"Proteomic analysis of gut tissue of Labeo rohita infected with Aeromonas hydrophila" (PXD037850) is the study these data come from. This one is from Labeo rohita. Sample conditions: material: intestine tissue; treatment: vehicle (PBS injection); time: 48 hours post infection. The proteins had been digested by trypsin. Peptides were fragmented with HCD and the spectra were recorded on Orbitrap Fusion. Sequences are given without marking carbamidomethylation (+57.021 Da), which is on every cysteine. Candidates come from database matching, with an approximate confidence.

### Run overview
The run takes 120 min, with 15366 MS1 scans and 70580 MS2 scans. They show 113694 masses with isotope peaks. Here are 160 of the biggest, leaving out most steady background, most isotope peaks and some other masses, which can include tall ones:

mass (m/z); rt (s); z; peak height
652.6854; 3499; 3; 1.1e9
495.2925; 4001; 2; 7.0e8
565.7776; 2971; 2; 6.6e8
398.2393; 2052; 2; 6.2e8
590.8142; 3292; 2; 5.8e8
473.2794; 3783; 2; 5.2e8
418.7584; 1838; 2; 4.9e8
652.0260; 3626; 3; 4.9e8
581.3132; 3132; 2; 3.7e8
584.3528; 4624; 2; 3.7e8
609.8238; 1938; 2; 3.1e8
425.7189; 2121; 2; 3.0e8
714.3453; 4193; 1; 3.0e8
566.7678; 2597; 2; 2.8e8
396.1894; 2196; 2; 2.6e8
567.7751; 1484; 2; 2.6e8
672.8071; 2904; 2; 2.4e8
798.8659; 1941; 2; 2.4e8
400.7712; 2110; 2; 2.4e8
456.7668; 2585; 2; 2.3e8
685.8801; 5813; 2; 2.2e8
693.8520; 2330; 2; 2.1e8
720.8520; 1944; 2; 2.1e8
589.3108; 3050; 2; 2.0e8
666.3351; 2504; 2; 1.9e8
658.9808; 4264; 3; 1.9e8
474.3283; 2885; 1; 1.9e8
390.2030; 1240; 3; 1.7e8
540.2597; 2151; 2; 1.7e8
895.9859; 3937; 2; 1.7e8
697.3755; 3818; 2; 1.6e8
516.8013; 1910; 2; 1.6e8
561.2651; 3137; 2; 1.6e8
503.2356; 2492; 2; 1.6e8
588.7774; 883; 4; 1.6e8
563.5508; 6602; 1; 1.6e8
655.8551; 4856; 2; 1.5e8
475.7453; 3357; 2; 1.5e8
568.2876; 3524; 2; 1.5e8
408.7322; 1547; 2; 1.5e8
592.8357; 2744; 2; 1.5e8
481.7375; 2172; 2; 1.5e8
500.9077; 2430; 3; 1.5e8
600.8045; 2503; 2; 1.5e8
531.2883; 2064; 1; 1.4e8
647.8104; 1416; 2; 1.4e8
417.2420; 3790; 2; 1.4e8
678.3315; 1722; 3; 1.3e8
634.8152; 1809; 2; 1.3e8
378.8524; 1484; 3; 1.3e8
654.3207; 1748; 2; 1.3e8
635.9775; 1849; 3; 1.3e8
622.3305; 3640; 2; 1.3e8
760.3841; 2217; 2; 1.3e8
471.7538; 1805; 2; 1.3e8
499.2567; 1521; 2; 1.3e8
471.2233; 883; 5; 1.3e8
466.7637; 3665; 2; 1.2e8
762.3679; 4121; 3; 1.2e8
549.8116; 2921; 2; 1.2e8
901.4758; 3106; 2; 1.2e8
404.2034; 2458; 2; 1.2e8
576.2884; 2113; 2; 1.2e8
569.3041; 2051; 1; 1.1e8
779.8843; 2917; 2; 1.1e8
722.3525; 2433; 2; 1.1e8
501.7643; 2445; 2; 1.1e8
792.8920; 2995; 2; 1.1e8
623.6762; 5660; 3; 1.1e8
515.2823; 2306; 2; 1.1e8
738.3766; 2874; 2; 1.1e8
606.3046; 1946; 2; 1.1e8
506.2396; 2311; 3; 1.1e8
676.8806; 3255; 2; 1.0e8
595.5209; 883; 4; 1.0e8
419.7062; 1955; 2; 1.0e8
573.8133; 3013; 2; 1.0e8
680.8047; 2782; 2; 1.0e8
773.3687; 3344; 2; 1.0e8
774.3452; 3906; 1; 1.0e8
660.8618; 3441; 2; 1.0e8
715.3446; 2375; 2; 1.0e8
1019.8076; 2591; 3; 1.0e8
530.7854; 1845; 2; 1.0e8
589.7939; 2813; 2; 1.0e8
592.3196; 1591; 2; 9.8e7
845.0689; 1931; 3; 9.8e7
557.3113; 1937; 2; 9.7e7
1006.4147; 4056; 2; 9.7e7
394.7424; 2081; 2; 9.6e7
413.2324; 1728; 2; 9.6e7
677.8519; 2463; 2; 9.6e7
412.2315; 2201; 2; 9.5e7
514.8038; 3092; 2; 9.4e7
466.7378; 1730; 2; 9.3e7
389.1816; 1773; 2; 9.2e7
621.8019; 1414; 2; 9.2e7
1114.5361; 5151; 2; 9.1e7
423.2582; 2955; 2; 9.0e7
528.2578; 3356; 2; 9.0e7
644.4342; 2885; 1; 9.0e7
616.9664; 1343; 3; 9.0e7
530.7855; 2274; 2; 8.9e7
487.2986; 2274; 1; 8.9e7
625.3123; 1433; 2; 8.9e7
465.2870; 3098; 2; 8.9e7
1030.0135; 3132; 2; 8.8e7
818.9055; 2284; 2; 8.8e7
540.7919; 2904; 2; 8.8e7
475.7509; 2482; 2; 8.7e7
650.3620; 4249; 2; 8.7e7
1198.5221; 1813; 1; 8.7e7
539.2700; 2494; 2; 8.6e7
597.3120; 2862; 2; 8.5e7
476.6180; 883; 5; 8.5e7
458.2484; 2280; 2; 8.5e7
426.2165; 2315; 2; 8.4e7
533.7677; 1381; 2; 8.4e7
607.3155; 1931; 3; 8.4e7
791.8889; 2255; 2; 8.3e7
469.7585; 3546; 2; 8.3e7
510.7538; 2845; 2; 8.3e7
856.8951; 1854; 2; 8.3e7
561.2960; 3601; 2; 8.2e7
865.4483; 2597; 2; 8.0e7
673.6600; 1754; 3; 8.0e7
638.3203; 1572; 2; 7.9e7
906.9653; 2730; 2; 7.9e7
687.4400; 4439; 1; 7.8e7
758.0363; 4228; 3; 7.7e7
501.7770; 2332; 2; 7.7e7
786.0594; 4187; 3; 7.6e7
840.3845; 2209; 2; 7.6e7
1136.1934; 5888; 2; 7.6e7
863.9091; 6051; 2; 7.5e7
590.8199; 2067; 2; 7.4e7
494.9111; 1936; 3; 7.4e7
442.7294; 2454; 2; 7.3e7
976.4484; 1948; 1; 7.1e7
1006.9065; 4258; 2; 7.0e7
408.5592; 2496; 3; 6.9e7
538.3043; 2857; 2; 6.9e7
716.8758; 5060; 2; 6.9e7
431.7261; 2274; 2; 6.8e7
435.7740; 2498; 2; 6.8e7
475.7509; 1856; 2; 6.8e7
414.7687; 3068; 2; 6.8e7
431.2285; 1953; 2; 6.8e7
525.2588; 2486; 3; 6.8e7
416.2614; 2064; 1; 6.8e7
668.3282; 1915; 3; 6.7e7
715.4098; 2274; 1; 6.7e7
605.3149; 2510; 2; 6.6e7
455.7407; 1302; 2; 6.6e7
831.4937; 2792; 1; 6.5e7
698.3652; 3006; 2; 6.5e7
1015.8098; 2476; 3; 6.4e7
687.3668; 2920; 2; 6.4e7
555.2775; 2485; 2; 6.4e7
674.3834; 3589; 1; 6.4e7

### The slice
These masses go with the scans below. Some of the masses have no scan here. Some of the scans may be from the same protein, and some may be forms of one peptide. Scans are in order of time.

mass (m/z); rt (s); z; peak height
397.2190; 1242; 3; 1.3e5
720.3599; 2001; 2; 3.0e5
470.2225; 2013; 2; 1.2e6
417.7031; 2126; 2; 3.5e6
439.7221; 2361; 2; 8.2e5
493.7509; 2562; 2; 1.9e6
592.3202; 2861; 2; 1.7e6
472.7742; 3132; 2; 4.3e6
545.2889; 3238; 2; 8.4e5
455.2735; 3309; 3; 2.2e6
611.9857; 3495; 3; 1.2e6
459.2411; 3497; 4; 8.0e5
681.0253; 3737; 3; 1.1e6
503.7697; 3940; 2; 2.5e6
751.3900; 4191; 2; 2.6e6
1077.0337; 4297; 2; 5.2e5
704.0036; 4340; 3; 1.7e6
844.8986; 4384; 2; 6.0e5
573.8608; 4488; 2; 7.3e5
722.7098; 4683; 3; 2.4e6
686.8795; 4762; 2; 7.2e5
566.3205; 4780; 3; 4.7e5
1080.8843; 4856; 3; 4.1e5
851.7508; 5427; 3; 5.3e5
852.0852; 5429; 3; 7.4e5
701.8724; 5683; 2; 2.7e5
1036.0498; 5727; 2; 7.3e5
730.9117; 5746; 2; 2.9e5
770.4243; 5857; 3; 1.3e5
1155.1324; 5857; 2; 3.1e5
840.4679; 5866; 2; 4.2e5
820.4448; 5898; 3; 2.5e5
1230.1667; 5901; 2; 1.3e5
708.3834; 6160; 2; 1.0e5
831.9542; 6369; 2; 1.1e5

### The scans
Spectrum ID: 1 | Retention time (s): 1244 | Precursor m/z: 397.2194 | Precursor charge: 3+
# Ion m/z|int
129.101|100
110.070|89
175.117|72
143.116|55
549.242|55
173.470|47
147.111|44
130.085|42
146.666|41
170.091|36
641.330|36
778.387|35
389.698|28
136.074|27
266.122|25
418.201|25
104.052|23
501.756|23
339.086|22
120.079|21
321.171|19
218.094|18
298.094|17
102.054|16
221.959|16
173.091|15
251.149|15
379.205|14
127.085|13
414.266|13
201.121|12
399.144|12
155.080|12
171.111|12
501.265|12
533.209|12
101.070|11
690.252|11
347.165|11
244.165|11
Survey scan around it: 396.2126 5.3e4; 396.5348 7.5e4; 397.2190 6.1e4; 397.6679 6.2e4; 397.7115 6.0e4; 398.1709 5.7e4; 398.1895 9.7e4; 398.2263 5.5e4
Ranked matches:
- AVQIHHDTLR	90%
Source protein: a variant or close relative of Protein argonaute-2 (H4Q32_006155, A0ABQ8LR34)
Fragment annotation:
y1+	175.117
y5+	641.330
y5++	321.171
y6+	778.387
y6++	389.698
b2+	171.111
y8-H2O++	501.265
y8-NH3++	501.756
a2+	143.116
int QIH	379.205
imm. Q	101.070
imm. H	110.070

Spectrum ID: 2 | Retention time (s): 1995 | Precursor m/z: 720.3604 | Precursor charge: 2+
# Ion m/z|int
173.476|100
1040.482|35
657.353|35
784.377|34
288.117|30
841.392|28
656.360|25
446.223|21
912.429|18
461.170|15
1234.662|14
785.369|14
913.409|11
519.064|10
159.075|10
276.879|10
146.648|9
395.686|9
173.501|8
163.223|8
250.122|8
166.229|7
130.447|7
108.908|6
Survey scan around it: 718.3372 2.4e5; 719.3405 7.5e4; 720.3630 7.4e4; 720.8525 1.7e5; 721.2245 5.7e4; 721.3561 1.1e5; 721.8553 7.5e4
Ranked matches: unassigned

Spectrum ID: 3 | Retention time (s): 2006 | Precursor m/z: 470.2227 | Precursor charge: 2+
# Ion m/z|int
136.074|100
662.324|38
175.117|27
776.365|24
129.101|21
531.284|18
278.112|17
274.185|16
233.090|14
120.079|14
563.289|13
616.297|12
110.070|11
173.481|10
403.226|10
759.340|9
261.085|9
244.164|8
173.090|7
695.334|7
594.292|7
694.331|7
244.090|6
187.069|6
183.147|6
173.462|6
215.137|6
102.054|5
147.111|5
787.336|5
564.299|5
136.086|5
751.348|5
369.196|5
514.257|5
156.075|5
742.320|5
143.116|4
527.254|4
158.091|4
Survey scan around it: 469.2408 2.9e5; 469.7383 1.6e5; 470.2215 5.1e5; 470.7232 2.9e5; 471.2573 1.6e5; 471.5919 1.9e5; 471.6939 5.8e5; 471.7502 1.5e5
Ranked matches:
- YNMQEVR	99%
Source protein: Mimecan (ROHU_022966, A0A498MSQ5)
Fragment annotation:
y1+	175.117
y2+	274.185
y3+	403.226
y4+	531.284
y5+	662.324
y6+	776.365
b2+	278.112
y1-NH3+	158.091
y4-NH3+	514.257
y6-NH3+	759.340
b2-NH3+	261.085
imm. E	102.054
imm. Y	136.074

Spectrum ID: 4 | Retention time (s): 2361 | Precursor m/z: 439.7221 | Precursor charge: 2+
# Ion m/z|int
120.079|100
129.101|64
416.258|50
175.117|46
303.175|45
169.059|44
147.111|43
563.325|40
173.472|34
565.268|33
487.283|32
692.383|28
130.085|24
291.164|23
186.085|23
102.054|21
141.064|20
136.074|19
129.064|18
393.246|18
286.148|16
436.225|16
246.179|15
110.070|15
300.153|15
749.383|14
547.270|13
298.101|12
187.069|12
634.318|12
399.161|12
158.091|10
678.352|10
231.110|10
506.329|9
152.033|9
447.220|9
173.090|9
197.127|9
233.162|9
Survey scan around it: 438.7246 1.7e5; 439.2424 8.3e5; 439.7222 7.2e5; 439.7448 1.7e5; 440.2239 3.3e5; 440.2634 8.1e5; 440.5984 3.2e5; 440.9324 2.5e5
Ranked matches:
- EGEFLQR	95%
Source protein: Complement C3-like protein (ROHU_003908, A0A498NT12)
Fragment annotation:
y1+	175.117
y2+	303.175
y3+	416.258
y4+	563.325
y6+	749.383
b2+	187.069
y1-NH3+	158.091
y2-NH3+	286.148
b2-H2O+	169.059
b3-H2O+	298.101
a1+	102.054
int GEFL	447.220
imm. F	120.079

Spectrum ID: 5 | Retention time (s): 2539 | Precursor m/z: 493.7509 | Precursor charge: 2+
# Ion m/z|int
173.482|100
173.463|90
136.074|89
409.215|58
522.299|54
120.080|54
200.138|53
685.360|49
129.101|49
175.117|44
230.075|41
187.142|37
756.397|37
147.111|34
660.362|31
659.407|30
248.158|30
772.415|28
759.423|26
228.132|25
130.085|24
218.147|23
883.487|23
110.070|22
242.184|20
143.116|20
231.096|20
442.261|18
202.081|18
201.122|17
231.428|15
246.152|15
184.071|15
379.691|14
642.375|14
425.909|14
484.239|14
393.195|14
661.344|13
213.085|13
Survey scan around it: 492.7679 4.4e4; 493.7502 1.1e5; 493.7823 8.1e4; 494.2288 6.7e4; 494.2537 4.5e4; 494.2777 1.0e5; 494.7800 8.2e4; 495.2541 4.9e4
Ranked matches:
- ETAYLYAR	99%
Source protein: Mimecan (ROHU_022966, A0A498MSQ5)
Fragment annotation:
y1+	175.117
y2+	246.152
y3+	409.215
y4+	522.299
y5+	685.360
y6+	756.397
b2+	231.096
b2-H2O+	213.085
imm. Y	136.074

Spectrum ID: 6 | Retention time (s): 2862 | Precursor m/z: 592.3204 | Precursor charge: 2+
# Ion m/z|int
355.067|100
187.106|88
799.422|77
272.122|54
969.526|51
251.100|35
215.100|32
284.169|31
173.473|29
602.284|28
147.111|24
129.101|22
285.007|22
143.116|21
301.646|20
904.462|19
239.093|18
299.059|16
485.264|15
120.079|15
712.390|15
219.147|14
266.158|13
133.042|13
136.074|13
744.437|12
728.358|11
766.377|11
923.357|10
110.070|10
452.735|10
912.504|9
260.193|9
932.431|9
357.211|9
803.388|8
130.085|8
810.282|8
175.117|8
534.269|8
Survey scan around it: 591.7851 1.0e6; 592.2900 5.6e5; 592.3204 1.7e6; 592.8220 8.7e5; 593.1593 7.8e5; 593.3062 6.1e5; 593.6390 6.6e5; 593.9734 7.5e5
Ranked matches:
- DVGISSELVHK	99%
Source protein: Reticulon (H4Q32_011725, A0ABQ8MK65)
Fragment annotation:
y1+	147.111
y2+	284.169
y6+	712.390
y7+	799.422
y8+	912.504
y9+	969.526
y9++	485.264
b2+	215.100
b3+	272.122
y1-H2O+	129.101
y1-NH3+	130.085
y2-H2O+	266.158
a2+	187.106
int VGIS	357.211
imm. H	110.070
Probable co-eluting peptide: DYCAHYLLK, 2+, precursor 591.78. Ions: y2+ 260.193, y6+ 744.437, b6+ 810.282, y7+ 904.462, b7+ 923.357

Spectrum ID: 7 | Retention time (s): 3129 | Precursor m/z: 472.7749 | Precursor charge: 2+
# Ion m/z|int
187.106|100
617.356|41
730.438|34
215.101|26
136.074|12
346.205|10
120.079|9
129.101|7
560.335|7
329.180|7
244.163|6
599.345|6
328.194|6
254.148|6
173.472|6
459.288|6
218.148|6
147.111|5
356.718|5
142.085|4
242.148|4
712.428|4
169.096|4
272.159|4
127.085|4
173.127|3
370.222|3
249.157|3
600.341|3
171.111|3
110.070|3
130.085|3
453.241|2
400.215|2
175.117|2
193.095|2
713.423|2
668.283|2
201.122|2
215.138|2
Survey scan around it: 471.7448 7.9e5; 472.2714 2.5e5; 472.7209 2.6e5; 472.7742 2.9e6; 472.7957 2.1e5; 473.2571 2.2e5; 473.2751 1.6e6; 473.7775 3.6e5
Ranked matches:
- DVLGTIQAK	99%
Source protein: Reticulon (H4Q32_011725, A0ABQ8MK65)
Fragment annotation:
y1+	147.111
y2+	218.148
y3+	346.205
y4+	459.288
y5+	560.335
y6+	617.356
y7+	730.438
b2+	215.101
y1-H2O+	129.101
y1-NH3+	130.085
y2-NH3+	201.122
y3-H2O+	328.194
y3-NH3+	329.180
y5-NH3++	272.159
y7-H2O+	712.428
y7-H2O++	356.718
a2+	187.106
int LG	171.111
int TI	215.138
int IQ	242.148
int GTIQ	400.215

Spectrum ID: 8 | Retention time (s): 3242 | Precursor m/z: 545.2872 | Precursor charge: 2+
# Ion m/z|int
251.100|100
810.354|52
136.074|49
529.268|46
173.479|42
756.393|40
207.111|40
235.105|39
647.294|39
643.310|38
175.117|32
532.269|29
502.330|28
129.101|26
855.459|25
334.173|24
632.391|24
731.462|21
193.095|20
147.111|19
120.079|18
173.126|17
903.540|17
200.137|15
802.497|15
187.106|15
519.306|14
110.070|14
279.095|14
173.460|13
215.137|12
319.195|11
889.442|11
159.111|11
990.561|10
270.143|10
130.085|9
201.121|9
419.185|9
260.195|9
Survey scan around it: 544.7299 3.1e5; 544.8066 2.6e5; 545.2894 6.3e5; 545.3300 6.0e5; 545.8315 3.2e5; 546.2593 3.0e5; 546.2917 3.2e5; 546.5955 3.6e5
Ranked matches:
- SFVLNPAEGR	99%
Source protein: Complement C3-like protein (ROHU_003908, A0A498NT12)
Fragment annotation:
y1+	175.117
y5+	529.268
y6+	643.310
y7+	756.393
y8+	855.459
b2+	235.105
b3+	334.173
a2+	207.111
imm. F	120.079
Probable co-eluting peptide: VSTAVLSITAK, 2+, precursor 545.33. Ions: y1+ 147.111, b2+ 187.106, y3+ 319.195, y5+ 519.306, y6+ 632.391, y7+ 731.462, y8+ 802.497, y9+ 903.540

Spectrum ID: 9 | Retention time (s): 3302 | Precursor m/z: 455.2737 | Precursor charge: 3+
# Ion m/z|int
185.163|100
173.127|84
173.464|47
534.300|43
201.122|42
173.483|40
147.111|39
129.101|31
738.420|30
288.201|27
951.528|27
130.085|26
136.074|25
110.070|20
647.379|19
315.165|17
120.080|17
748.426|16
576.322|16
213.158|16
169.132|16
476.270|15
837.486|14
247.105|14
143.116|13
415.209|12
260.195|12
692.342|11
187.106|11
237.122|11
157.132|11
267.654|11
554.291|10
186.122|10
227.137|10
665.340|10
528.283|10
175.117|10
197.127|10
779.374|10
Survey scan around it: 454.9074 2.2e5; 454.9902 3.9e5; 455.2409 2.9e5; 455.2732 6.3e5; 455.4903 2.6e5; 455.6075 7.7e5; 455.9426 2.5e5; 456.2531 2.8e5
Ranked matches:
- LVSLNVNHNLLK	99%
Source protein: Mimecan (ROHU_022966, A0A498MSQ5)
Fragment annotation:
y1+	147.111
y2+	260.195
y6+	738.420
y7+	837.486
y8+	951.528
y8++	476.270
y10++	576.322
b2+	213.158
y1-H2O+	129.101
y1-NH3+	130.085
a2+	185.163
int SLN	315.165
imm. H	110.070

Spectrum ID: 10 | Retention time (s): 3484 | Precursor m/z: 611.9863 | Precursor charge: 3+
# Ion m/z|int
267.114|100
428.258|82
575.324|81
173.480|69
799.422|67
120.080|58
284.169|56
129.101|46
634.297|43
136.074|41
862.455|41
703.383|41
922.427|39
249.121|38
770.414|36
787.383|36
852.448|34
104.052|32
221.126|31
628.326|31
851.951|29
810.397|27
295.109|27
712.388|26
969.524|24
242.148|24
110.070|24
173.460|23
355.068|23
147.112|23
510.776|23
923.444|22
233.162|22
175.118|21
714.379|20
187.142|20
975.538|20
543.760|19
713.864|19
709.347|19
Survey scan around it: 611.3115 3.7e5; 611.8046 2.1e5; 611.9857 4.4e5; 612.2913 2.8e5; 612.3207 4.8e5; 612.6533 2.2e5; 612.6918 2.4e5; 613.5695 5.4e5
Relative to scan 6, the neutral mass is about 650.31 Da heavier. The peaks in common include scan 6's y1+, y2+, y6+, y7+ and y9+. Shifted by that mass: that scan's b3+ to 922.427 (b8+ here).
Ranked matches:
- MYLDKDVGISSELVHK	99%
Source protein: Reticulon (H4Q32_011725, A0ABQ8MK65)
Fragment annotation:
y1+	147.112
y2+	284.169
y6+	712.388
y7+	799.422
y9+	969.524
y14++	770.414
y15++	851.951
b2+	295.109
b8+	922.427
y1-H2O+	129.101
a2+	267.114
imm. M	104.052
imm. H	110.070
imm. Y	136.074
y15++ M+1	852.448

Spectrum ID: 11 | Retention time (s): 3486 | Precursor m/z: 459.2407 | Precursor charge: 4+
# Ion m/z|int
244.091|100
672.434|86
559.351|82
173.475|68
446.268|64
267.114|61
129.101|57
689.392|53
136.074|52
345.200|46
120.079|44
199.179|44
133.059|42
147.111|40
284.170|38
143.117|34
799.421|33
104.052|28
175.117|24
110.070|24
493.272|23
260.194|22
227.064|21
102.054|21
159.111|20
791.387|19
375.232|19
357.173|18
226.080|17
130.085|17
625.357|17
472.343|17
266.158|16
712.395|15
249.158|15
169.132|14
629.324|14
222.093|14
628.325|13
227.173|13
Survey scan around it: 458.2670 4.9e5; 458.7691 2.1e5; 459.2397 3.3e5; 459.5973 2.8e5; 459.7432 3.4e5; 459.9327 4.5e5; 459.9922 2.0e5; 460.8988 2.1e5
The same neutral mass as scan 10, at another charge and at about the same time. Recurring here: scan 10's y1+, y2+, y6+ and y7+.
Ranked matches:
- MYLDKDVGISSELVHK	90%
Source protein: Reticulon (H4Q32_011725, A0ABQ8MK65)
Fragment annotation:
y1+	147.111
y2+	284.170
y5+	625.357
y6+	712.395
y7+	799.421
y1-H2O+	129.101
y1-NH3+	130.085
y2-H2O+	266.158
a2+	267.114
imm. E	102.054
imm. M	104.052
imm. H	110.070
imm. Y	136.074

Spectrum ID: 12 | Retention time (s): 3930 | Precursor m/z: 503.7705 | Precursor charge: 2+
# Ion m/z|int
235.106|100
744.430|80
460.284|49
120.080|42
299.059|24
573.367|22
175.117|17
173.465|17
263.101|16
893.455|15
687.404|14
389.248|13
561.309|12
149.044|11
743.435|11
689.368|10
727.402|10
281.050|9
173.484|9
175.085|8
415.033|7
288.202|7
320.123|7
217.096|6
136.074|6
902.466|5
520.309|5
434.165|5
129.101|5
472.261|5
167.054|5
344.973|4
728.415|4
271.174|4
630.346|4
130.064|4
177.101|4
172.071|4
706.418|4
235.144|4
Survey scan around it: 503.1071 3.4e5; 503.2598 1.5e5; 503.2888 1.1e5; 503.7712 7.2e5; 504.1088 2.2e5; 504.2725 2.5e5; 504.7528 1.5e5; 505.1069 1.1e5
Ranked matches:
- DFGNIATLR	99%
Source protein: Mimecan (ROHU_022966, A0A498MSQ5)
Fragment annotation:
y1+	175.117
y2+	288.202
y3+	389.248
y4+	460.284
y5+	573.367
y6+	687.404
y7+	744.430
b2+	263.101
b3+	320.123
b4+	434.165
y2-NH3+	271.174
y7-NH3+	727.402
a2+	235.106
int GN	172.071
imm. F	120.080

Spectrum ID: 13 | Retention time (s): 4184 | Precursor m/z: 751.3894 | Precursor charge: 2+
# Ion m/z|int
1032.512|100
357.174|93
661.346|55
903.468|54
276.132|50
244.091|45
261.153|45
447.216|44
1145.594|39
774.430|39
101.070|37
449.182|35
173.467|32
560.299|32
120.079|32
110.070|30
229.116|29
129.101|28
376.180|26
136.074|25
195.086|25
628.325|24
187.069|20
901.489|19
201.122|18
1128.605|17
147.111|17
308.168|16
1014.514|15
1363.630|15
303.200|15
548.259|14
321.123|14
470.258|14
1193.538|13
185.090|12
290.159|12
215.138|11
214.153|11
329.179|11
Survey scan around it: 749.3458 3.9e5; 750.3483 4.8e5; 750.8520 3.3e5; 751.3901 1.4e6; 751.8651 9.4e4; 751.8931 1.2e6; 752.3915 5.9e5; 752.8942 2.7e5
Ranked matches:
- LDQLEELTLADNK	99%
Source protein: Mimecan (ROHU_022966, A0A498MSQ5)
Fragment annotation:
y1+	147.111
y2+	261.153
y3+	376.180
y4+	447.216
y5+	560.299
y6+	661.346
y7+	774.430
y8+	903.468
y9+	1032.512
y10+	1145.594
b2+	229.116
b3+	357.174
b4+	470.258
y1-H2O+	129.101
y11-H2O++	628.325
a2+	201.122
a3+	329.179
int AD	187.069
int LT	215.138
int DQ	244.091
imm. Q	101.070

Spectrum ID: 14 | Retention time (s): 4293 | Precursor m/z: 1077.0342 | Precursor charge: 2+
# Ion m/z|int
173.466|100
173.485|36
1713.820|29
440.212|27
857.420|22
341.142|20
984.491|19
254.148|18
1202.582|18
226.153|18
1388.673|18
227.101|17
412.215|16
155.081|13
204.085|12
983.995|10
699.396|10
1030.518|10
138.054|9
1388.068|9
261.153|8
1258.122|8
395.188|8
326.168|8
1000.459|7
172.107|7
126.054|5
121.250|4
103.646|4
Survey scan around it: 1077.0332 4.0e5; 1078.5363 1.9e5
Ranked matches:
- ADPGVPEVSVTADDTPEVLNK	90%
Source protein: Phosphatidate cytidylyltransferase (ROHU_018054, A0A498NA81)
Fragment annotation:
y2+	261.153
y6+	699.396
y11+	1202.582
y13+	1388.673
y16+	1713.820
y16++	857.420
y19++	983.995
b4+	341.142
b5+	440.212
a5+	412.215
int PGV	254.148
int VPE	326.168
y19++ M+1	984.491

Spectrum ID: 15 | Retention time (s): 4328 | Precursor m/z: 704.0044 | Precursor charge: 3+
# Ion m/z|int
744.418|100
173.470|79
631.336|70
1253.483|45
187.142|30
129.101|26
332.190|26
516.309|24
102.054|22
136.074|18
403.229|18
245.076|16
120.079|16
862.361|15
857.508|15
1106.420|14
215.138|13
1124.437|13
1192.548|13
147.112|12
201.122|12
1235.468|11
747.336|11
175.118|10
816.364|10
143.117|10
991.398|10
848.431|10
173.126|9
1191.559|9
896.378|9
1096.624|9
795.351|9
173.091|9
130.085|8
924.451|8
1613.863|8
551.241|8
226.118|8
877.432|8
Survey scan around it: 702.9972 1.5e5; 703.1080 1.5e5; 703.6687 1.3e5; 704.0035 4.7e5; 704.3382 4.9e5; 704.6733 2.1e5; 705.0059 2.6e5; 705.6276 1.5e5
Ranked matches:
- EAEAHNLDEDEILDLAGGAK	90%
Source protein: Reticulon (H4Q32_011725, A0ABQ8MK65)
Fragment annotation:
y1+	147.112
y4+	332.190
y5+	403.229
y6+	516.309
y7+	631.336
y8+	744.418
y9+	857.508
b10+	1124.437
b11+	1253.483
y1-H2O+	129.101
y1-NH3+	130.085
y2-NH3+	201.122
b7-H2O+	747.336
b8-H2O+	862.361
b9-H2O+	991.398
b10-H2O+	1106.420
b11-H2O+	1235.468
a1+	102.054
a2+	173.091
int DE	245.076

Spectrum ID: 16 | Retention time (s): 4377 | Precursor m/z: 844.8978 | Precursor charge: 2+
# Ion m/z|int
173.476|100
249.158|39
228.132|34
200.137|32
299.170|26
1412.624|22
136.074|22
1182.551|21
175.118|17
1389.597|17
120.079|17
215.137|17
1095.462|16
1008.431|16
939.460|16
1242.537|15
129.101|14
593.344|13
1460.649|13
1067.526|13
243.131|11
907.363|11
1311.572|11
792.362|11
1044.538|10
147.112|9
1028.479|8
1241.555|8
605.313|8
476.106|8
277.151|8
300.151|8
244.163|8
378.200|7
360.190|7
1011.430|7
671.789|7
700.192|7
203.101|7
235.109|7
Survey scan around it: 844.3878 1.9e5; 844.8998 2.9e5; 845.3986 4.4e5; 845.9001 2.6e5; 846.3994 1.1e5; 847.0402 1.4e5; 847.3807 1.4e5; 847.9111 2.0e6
Ranked matches:
- YITEDQSCVSAFLR	99%
Source protein: Complement C3-like protein (ROHU_003908, A0A498NT12)
Fragment annotation:
y1+	175.118
y5+	593.344
y8+	939.460
y9+	1067.526
y10+	1182.551
y11+	1311.572
y12+	1412.624
b2+	277.151
b3+	378.200
b3-H2O+	360.190
a2+	249.158
imm. F	120.079
imm. Y	136.074

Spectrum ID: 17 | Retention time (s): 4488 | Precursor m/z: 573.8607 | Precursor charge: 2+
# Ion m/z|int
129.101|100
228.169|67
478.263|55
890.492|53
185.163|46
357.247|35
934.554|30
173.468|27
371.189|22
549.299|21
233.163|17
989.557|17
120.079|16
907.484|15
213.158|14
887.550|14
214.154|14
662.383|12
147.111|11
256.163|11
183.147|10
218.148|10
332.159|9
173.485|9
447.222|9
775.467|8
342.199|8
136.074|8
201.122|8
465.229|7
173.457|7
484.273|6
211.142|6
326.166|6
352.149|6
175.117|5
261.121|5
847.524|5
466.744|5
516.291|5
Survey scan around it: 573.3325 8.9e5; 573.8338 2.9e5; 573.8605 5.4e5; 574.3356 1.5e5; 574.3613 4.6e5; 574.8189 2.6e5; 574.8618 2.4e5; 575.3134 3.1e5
Ranked matches:
- VISYTIIPLK	90%
Source protein: Complement C3-like protein (ROHU_003908, A0A498NT12)
Fragment annotation:
y1+	147.111
y3+	357.247
y7+	847.524
y8+	934.554
b2+	213.158
y1-H2O+	129.101
a2+	185.163
int SYT	352.149
int ISYT	465.229
imm. Y	136.074

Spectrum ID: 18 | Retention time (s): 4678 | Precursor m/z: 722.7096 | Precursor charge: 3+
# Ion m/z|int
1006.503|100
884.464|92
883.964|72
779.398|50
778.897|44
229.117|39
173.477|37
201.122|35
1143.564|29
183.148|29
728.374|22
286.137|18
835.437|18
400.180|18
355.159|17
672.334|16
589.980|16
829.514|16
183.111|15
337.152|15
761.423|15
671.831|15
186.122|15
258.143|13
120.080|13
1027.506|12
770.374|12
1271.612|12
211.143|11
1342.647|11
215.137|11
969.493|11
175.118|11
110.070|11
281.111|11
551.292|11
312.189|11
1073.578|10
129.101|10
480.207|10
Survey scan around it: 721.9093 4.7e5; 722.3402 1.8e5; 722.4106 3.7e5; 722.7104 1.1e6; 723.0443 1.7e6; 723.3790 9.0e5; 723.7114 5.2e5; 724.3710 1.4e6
Ranked matches:
- LDGNPITLAQHPNSFICLR	99%
Source protein: Mimecan (ROHU_022966, A0A498MSQ5)
Fragment annotation:
y1+	175.118
y8+	1006.503
y9+	1143.564
y10+	1271.612
y11+	1342.647
y11++	671.831
y12++	728.374
y13++	778.897
y14++	835.437
y15++	883.964
y17++	969.493
b2+	229.117
b3+	286.137
b4+	400.180
b5-NH3+	480.207
a2+	201.122
a3+	258.143
int PI-CO	183.148
int PI	211.143
int IT	215.137
int PIT	312.189
imm. H	110.070
imm. F	120.080
y11++ M+1	672.334
y13++ M+1	779.398
y15++ M+1	884.464

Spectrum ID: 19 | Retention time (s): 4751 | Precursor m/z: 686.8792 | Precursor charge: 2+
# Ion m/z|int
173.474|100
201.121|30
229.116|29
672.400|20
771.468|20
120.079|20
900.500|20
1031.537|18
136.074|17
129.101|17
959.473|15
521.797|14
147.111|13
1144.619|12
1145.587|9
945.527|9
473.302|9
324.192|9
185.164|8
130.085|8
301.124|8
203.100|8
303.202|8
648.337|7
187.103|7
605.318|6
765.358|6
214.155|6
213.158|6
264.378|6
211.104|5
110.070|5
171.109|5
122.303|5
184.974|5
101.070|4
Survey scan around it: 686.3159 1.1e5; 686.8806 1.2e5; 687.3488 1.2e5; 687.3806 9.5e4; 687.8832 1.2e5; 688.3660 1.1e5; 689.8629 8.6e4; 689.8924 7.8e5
Ranked matches:
- EVLMEVAQGLGVK	99%
Source protein: Purine nucleoside phosphorylase (H4Q32_005270, A0ABQ8N341)
Fragment annotation:
y1+	147.111
y3+	303.202
y5+	473.302
y7+	672.400
y8+	771.468
y9+	900.500
y10+	1031.537
y11+	1144.619
b2+	229.116
y1-H2O+	129.101
y1-NH3+	130.085
b2-H2O+	211.104
b3-H2O+	324.192
a2+	201.121
int VA	171.109
int VL-CO	185.164
int VL	213.158
imm. Q	101.070

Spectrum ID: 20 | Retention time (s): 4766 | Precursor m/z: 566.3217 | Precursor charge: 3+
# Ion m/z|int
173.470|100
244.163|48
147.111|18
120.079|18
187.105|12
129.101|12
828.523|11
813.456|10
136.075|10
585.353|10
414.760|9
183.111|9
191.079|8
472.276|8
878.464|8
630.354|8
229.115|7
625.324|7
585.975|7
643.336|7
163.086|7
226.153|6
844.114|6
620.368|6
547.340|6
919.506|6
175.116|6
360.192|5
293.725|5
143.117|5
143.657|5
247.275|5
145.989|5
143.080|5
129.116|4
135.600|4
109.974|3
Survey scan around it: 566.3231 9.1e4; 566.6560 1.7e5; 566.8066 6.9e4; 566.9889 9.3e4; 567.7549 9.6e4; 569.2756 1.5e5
Ranked matches:
- EKGQSLLQDLILDPK	90%
Source protein: Protein leg1a (H4Q32_029154, A0ABQ8LQ64)
Fragment annotation:
y1+	147.111
y2+	244.163
y4+	472.276
y5+	585.353
y7+	813.456
b6+	643.336
y1-H2O+	129.101
y2-H2O+	226.153
b6-H2O+	625.324

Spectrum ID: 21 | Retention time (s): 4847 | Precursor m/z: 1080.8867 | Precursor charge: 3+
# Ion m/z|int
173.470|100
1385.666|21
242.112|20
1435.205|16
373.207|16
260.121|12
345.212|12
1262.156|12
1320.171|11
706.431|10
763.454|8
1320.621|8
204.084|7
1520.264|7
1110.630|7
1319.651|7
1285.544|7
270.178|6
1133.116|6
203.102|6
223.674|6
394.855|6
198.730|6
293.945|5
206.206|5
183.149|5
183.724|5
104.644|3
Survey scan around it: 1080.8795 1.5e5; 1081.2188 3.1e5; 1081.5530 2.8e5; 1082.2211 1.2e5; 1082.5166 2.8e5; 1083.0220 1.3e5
Ranked matches: no peptide assigned

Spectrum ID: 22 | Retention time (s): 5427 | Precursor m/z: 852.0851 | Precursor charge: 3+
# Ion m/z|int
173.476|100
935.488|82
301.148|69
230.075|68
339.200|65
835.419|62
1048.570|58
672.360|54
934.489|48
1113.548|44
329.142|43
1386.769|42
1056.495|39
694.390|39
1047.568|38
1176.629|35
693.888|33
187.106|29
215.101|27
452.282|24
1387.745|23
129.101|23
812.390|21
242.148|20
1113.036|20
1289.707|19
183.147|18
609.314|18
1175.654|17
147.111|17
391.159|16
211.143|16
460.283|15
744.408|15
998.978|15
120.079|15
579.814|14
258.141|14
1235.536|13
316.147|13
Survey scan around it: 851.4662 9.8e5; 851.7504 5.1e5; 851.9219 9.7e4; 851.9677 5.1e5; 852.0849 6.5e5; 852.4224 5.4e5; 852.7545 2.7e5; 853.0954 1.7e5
Ranked matches:
- GGDVIDQFVGIKDEDQLDSFVEK selected as M+1	90%
Source protein: Thioredoxin, mitochondrial (H4Q32_027726, A0ABQ8MVK9)
Fragment annotation:
y1+	147.111
y5+	609.314
y17++	998.978
y18++	1056.495
y19++	1113.036
b3+	230.075
b4+	329.142
y1-H2O+	129.101
y2-H2O+	258.141
a4+	301.148
imm. F	120.079

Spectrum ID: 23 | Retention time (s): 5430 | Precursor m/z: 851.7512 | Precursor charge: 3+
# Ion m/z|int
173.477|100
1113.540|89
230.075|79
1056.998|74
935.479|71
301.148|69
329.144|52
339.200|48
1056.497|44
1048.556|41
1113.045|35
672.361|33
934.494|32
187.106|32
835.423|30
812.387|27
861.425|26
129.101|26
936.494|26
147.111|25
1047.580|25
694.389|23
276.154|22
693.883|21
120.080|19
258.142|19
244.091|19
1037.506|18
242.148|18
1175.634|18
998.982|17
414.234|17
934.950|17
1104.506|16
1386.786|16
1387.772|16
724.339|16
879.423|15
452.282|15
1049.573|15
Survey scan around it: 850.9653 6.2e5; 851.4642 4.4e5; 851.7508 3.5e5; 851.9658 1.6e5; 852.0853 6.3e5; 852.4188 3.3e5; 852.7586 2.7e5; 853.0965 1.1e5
Ranked matches:
- GGDVIDQFVGIKDEDQLDSFVEK	90%
Source protein: Thioredoxin, mitochondrial (H4Q32_027726, A0ABQ8MVK9)
Fragment annotation:
y1+	147.111
y2+	276.154
y6+	724.339
y15++	861.425
y16++	934.950
y17++	998.982
y18++	1056.497
y19++	1113.045
b3+	230.075
b4+	329.144
y1-H2O+	129.101
y2-H2O+	258.142
y19-NH3++	1104.506
a4+	301.148
int GIKD	414.234
imm. F	120.080
y18++ M+1	1056.998
y19++ M+1	1113.540
Probable co-eluting peptide: DVTPLQIVYPDTALR, 2+, precursor 850.96. Ions: y6+ 672.361, y7+ 835.423, y8+ 934.494, y10+ 1175.634

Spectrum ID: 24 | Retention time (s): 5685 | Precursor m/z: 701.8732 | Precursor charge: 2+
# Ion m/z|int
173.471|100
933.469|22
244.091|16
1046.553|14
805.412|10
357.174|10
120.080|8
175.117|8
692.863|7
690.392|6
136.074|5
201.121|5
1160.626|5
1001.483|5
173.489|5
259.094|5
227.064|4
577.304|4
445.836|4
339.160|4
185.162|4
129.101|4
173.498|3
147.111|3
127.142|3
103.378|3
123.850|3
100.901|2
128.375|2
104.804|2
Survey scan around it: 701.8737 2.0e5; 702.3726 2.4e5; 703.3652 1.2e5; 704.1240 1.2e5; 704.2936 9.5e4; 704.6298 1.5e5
Ranked matches:
- QDIIQDLATMVR	99%
Source protein: Protein argonaute-2 (H4Q32_006155, A0ABQ8LR34)
Fragment annotation:
y1+	175.117
y5+	577.304
y6+	690.392
y7+	805.412
y8+	933.469
y9+	1046.553
b2+	244.091
b3+	357.174
b2-NH3+	227.064
b3-H2O+	339.160
p-H2O++	692.863

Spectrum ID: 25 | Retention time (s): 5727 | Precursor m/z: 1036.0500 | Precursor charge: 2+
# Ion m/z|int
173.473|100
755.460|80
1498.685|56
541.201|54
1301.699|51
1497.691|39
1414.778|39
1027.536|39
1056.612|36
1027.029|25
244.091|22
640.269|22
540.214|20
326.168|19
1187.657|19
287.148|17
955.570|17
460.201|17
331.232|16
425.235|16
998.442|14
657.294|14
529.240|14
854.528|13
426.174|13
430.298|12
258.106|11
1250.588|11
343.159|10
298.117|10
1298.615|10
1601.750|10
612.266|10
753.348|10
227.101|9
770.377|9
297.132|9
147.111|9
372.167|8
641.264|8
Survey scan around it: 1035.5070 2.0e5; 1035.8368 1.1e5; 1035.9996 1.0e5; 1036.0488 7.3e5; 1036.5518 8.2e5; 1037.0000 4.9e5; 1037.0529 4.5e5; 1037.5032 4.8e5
Ranked matches:
- QWGADVINMTTVPEVVLAK	99%
Source protein: Purine nucleoside phosphorylase (H4Q32_005270, A0ABQ8N341)
Fragment annotation:
y1+	147.111
y3+	331.232
y4+	430.298
y7+	755.460
y8+	854.528
y9+	955.570
y10+	1056.612
y11+	1187.657
y12+	1301.699
y13+	1414.778
b3+	372.167
b6+	657.294
b7+	770.377
b2-H2O+	297.132
b2-NH3+	298.117
b4-NH3+	426.174
b5-H2O+	540.214
b5-NH3+	541.201
b6-NH3+	640.269
b7-NH3+	753.348
b9-NH3+	998.442
b12-H2O+	1298.615
a2+	287.148
p-H2O++	1027.029
p-NH3++	1027.536
int PE	227.101
int GAD	244.091
int VPE	326.168
int GADV	343.159
int VPEV	425.235

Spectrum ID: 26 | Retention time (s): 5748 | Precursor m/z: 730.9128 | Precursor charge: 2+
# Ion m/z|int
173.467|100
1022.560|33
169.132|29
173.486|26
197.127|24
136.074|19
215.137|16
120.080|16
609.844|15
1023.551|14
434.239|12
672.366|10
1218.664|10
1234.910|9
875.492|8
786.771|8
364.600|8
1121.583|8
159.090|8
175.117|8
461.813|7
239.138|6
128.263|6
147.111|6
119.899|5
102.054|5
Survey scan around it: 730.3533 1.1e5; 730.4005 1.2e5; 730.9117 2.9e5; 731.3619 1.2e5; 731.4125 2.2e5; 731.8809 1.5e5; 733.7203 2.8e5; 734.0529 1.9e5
Ranked matches:
- ELPVFSQLIWTK	90%
Source protein: G2 M phase-specific E3 ubiquitin-ligase-like isoform X1 (ROHU_003665, A0A498NVR8)
Fragment annotation:
y1+	147.111
y3+	434.239
y7+	875.492
y8+	1022.560
y10+	1218.664
y10++	609.844
a1+	102.054
a2+	215.137
int PVFSQL	672.366
imm. F	120.080
imm. W	159.090

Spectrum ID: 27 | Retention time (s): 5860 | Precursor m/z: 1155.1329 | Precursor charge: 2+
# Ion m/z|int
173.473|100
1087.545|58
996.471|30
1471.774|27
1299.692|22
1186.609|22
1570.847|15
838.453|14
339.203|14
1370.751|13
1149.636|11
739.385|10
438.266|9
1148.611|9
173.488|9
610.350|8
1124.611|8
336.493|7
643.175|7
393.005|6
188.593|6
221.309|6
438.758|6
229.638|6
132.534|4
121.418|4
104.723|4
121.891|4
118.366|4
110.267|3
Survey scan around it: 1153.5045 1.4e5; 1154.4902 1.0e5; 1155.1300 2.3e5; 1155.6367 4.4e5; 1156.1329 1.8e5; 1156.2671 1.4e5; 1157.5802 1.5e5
Ranked matches:
- TGELPLQVTAIVPSLMAQDAVR	90%
Source protein: Complement C3-like protein (ROHU_003908, A0A498NT12)
Fragment annotation:
y10+	1087.545
y11+	1186.609
y12+	1299.692
y13+	1370.751
y14+	1471.774
y15+	1570.847
b7+	739.385
b8+	838.453
int PLQV	438.266
int PLQVTA	610.350

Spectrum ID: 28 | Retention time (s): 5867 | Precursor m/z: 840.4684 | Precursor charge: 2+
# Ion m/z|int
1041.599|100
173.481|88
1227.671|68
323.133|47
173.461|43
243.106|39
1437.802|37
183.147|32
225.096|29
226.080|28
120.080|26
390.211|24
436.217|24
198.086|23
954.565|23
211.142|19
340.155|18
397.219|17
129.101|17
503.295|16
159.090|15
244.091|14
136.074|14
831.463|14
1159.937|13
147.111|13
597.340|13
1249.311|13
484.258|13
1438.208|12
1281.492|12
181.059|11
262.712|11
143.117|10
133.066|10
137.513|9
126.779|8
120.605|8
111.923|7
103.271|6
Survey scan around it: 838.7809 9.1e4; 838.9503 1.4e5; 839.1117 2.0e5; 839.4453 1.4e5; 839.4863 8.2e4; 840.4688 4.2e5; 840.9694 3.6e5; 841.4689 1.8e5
Ranked matches:
- QNPLWSLPLQLGWK	99%
Source protein: Protein leg1a (H4Q32_029154, A0ABQ8LQ64)
Fragment annotation:
y1+	147.111
y3+	390.211
y4+	503.295
y8+	954.565
y9+	1041.599
y10+	1227.671
y12+	1437.802
b2+	243.106
b3+	340.155
y1-H2O+	129.101
b2-H2O+	225.096
b2-NH3+	226.080
b3-NH3+	323.133
b4-NH3+	436.217
p-H2O++	831.463
int PL-CO	183.147
int PL	211.142
int PLW	397.219
imm. W	159.090

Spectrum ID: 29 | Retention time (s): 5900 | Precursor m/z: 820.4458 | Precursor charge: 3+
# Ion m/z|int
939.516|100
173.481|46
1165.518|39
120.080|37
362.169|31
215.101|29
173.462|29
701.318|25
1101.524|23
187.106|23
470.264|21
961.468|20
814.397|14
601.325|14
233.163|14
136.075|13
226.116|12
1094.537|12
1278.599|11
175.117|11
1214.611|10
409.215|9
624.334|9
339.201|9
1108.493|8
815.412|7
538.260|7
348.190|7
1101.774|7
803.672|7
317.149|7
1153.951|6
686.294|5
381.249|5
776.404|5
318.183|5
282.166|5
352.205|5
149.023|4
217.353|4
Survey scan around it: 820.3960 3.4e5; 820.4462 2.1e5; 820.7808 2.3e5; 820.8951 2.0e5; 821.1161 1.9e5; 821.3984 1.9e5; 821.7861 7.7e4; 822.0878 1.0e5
Ranked matches:
- LAYLYLGDNALEAIPQLPESLR	90%
Source protein: Mimecan (ROHU_022966, A0A498MSQ5)
Fragment annotation:
y1+	175.117
y5+	601.325
y8+	939.516
y8++	470.264
b3+	348.190
b5+	624.334
b10+	1094.537
int IPQ	339.201
imm. Y	136.075

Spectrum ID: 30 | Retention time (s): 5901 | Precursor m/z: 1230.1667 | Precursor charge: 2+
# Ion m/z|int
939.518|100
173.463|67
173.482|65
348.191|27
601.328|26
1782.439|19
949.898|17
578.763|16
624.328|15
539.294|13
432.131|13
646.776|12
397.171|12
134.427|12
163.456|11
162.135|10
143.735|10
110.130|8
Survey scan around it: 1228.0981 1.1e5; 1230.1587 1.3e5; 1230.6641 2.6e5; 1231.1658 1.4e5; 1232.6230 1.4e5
The same neutral mass as scan 29, at another charge and at about the same time. The peaks in common include scan 29's b3+, b5+, y5+ and y8+.
Ranked matches:
- LAYLYLGDNALEAIPQLPESLR	60%
Source protein: Mimecan (ROHU_022966, A0A498MSQ5), if the peptide is right
Fragment annotation:
y5+	601.328
y8+	939.518
b3+	348.191
b5+	624.328

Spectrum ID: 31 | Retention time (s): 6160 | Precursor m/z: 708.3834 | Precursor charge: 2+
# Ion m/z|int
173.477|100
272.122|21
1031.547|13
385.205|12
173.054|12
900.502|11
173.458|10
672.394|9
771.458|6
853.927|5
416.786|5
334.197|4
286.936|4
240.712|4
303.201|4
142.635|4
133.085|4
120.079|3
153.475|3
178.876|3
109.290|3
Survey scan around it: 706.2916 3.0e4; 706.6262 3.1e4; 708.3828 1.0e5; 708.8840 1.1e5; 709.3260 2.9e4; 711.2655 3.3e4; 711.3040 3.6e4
Compared with scan 19, this peptide measures about 43.01 Da heavier. Recurring here: scan 19's y3+, y7+, y8+, y9+ and y10+. Moved by the same mass: scan 19's b2+ to 272.122.
Ranked matches:
- [Carbamyl]-EVLMEVAQGLGVK	90%
Source protein: Purine nucleoside phosphorylase (H4Q32_005270, A0ABQ8N341)
Fragment annotation:
y3+	303.201
y7+	672.394
y8+	771.458
y9+	900.502
y10+	1031.547
b1+	173.054
b2+	272.122
b3+	385.205

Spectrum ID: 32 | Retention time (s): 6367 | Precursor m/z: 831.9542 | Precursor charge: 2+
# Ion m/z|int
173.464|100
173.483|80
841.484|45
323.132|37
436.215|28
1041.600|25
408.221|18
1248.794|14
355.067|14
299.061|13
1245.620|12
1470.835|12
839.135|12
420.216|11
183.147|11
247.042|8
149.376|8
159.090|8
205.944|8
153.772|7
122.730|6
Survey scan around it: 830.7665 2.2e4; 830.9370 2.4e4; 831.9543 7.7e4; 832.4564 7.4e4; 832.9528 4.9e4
Ranked matches:
- [Gln->pyro-Glu]-QNPLWSLPLQLGWK	90%
Source protein: Protein leg1a (H4Q32_029154, A0ABQ8LQ64)
Fragment annotation:
y7+	841.484
y9+	1041.600
b3+	323.132
b4+	436.215
imm. W	159.090

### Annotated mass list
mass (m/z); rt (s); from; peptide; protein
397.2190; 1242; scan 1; AVQIHHDTLR; a variant or close relative of Protein argonaute-2 (A0ABQ8LR34)
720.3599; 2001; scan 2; unknown; -
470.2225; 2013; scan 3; YNMQEVR; Mimecan (A0A498MSQ5)
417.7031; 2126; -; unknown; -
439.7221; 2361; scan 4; EGEFLQR; Complement C3-like protein (A0A498NT12)
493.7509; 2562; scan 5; ETAYLYAR; Mimecan (A0A498MSQ5)
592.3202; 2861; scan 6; DVGISSELVHK; Reticulon (A0ABQ8MK65)
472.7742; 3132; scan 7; DVLGTIQAK; Reticulon (A0ABQ8MK65)
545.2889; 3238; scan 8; SFVLNPAEGR; Complement C3-like protein (A0A498NT12)
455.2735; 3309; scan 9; LVSLNVNHNLLK; Mimecan (A0A498MSQ5)
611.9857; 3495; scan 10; MYLDKDVGISSELVHK; Reticulon (A0ABQ8MK65)
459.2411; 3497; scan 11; MYLDKDVGISSELVHK; Reticulon (A0ABQ8MK65)
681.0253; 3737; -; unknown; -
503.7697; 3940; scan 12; DFGNIATLR; Mimecan (A0A498MSQ5)
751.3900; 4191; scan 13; LDQLEELTLADNK; Mimecan (A0A498MSQ5)
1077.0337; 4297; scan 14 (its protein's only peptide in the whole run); ADPGVPEVSVTADDTPEVLNK; Phosphatidate cytidylyltransferase (A0A498NA81) (rests on one peptide)
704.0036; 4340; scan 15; EAEAHNLDEDEILDLAGGAK; Reticulon (A0ABQ8MK65)
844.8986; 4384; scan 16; YITEDQSCVSAFLR; Complement C3-like protein (A0A498NT12)
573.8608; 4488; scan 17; VISYTIIPLK; Complement C3-like protein (A0A498NT12)
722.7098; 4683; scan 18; LDGNPITLAQHPNSFICLR; Mimecan (A0A498MSQ5)
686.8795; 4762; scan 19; EVLMEVAQGLGVK; Purine nucleoside phosphorylase (A0ABQ8N341)
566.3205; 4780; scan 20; EKGQSLLQDLILDPK; Protein leg1a (A0ABQ8LQ64)
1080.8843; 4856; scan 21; unknown; -
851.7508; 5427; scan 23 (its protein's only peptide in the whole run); GGDVIDQFVGIKDEDQLDSFVEK; Thioredoxin, mitochondrial (A0ABQ8MVK9) (rests on one peptide)
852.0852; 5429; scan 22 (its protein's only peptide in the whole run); GGDVIDQFVGIKDEDQLDSFVEK selected as M+1; Thioredoxin, mitochondrial (A0ABQ8MVK9) (rests on one peptide)
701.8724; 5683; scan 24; QDIIQDLATMVR; Protein argonaute-2 (A0ABQ8LR34)
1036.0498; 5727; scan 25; QWGADVINMTTVPEVVLAK; Purine nucleoside phosphorylase (A0ABQ8N341)
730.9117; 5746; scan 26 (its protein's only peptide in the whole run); ELPVFSQLIWTK; G2 M phase-specific E3 ubiquitin-ligase-like isoform X1 (A0A498NVR8) (rests on one peptide)
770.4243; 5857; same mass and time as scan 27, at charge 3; TGELPLQVTAIVPSLMAQDAVR; Complement C3-like protein (A0A498NT12)
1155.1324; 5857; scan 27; TGELPLQVTAIVPSLMAQDAVR; Complement C3-like protein (A0A498NT12)
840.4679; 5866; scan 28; QNPLWSLPLQLGWK; Protein leg1a (A0ABQ8LQ64)
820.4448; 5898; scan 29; LAYLYLGDNALEAIPQLPESLR; Mimecan (A0A498MSQ5)
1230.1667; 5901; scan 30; LAYLYLGDNALEAIPQLPESLR (uncertain); Mimecan (A0A498MSQ5), if the peptide is right
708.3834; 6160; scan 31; [Carbamyl]-EVLMEVAQGLGVK; Purine nucleoside phosphorylase (A0ABQ8N341)
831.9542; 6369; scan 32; [Gln->pyro-Glu]-QNPLWSLPLQLGWK; Protein leg1a (A0ABQ8LQ64)

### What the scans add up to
- Scans 1 and 24: 2 peptides of Protein argonaute-2 (H4Q32_006155, A0ABQ8LR34) or of its close relatives.
- Scans 3, 5, 9, 12, 13, 18 and 29: 7 peptides of Mimecan (ROHU_022966, A0A498MSQ5). These scans cover residues 117-124, 135-143, 163-175, 186-197, 212-233 and 261-286 of its 294 residues. Scan 30 may belong here too.
- Scans 4, 8, 16, 17 and 27: 5 peptides of Complement C3-like protein (ROHU_003908, A0A498NT12). These scans cover residues 569-575, 596-609, 823-854 and 871-880 of its 886 residues.
- Scans 6, 7, 10, 11 and 15: 4 peptides of Reticulon (H4Q32_011725, A0ABQ8MK65). These scans cover residues 44-63, 255-270 and 355-363 of its 372 residues.
- Scans 19, 25 and 31: 2 peptides of Purine nucleoside phosphorylase (H4Q32_005270, A0ABQ8N341). These scans cover residues 143-155 and 181-199 of its 226 residues.
- Scans 20, 28 and 32: 2 peptides of Protein leg1a (H4Q32_029154, A0ABQ8LQ64). These scans cover residues 82-95 and 365-379 of its 396 residues.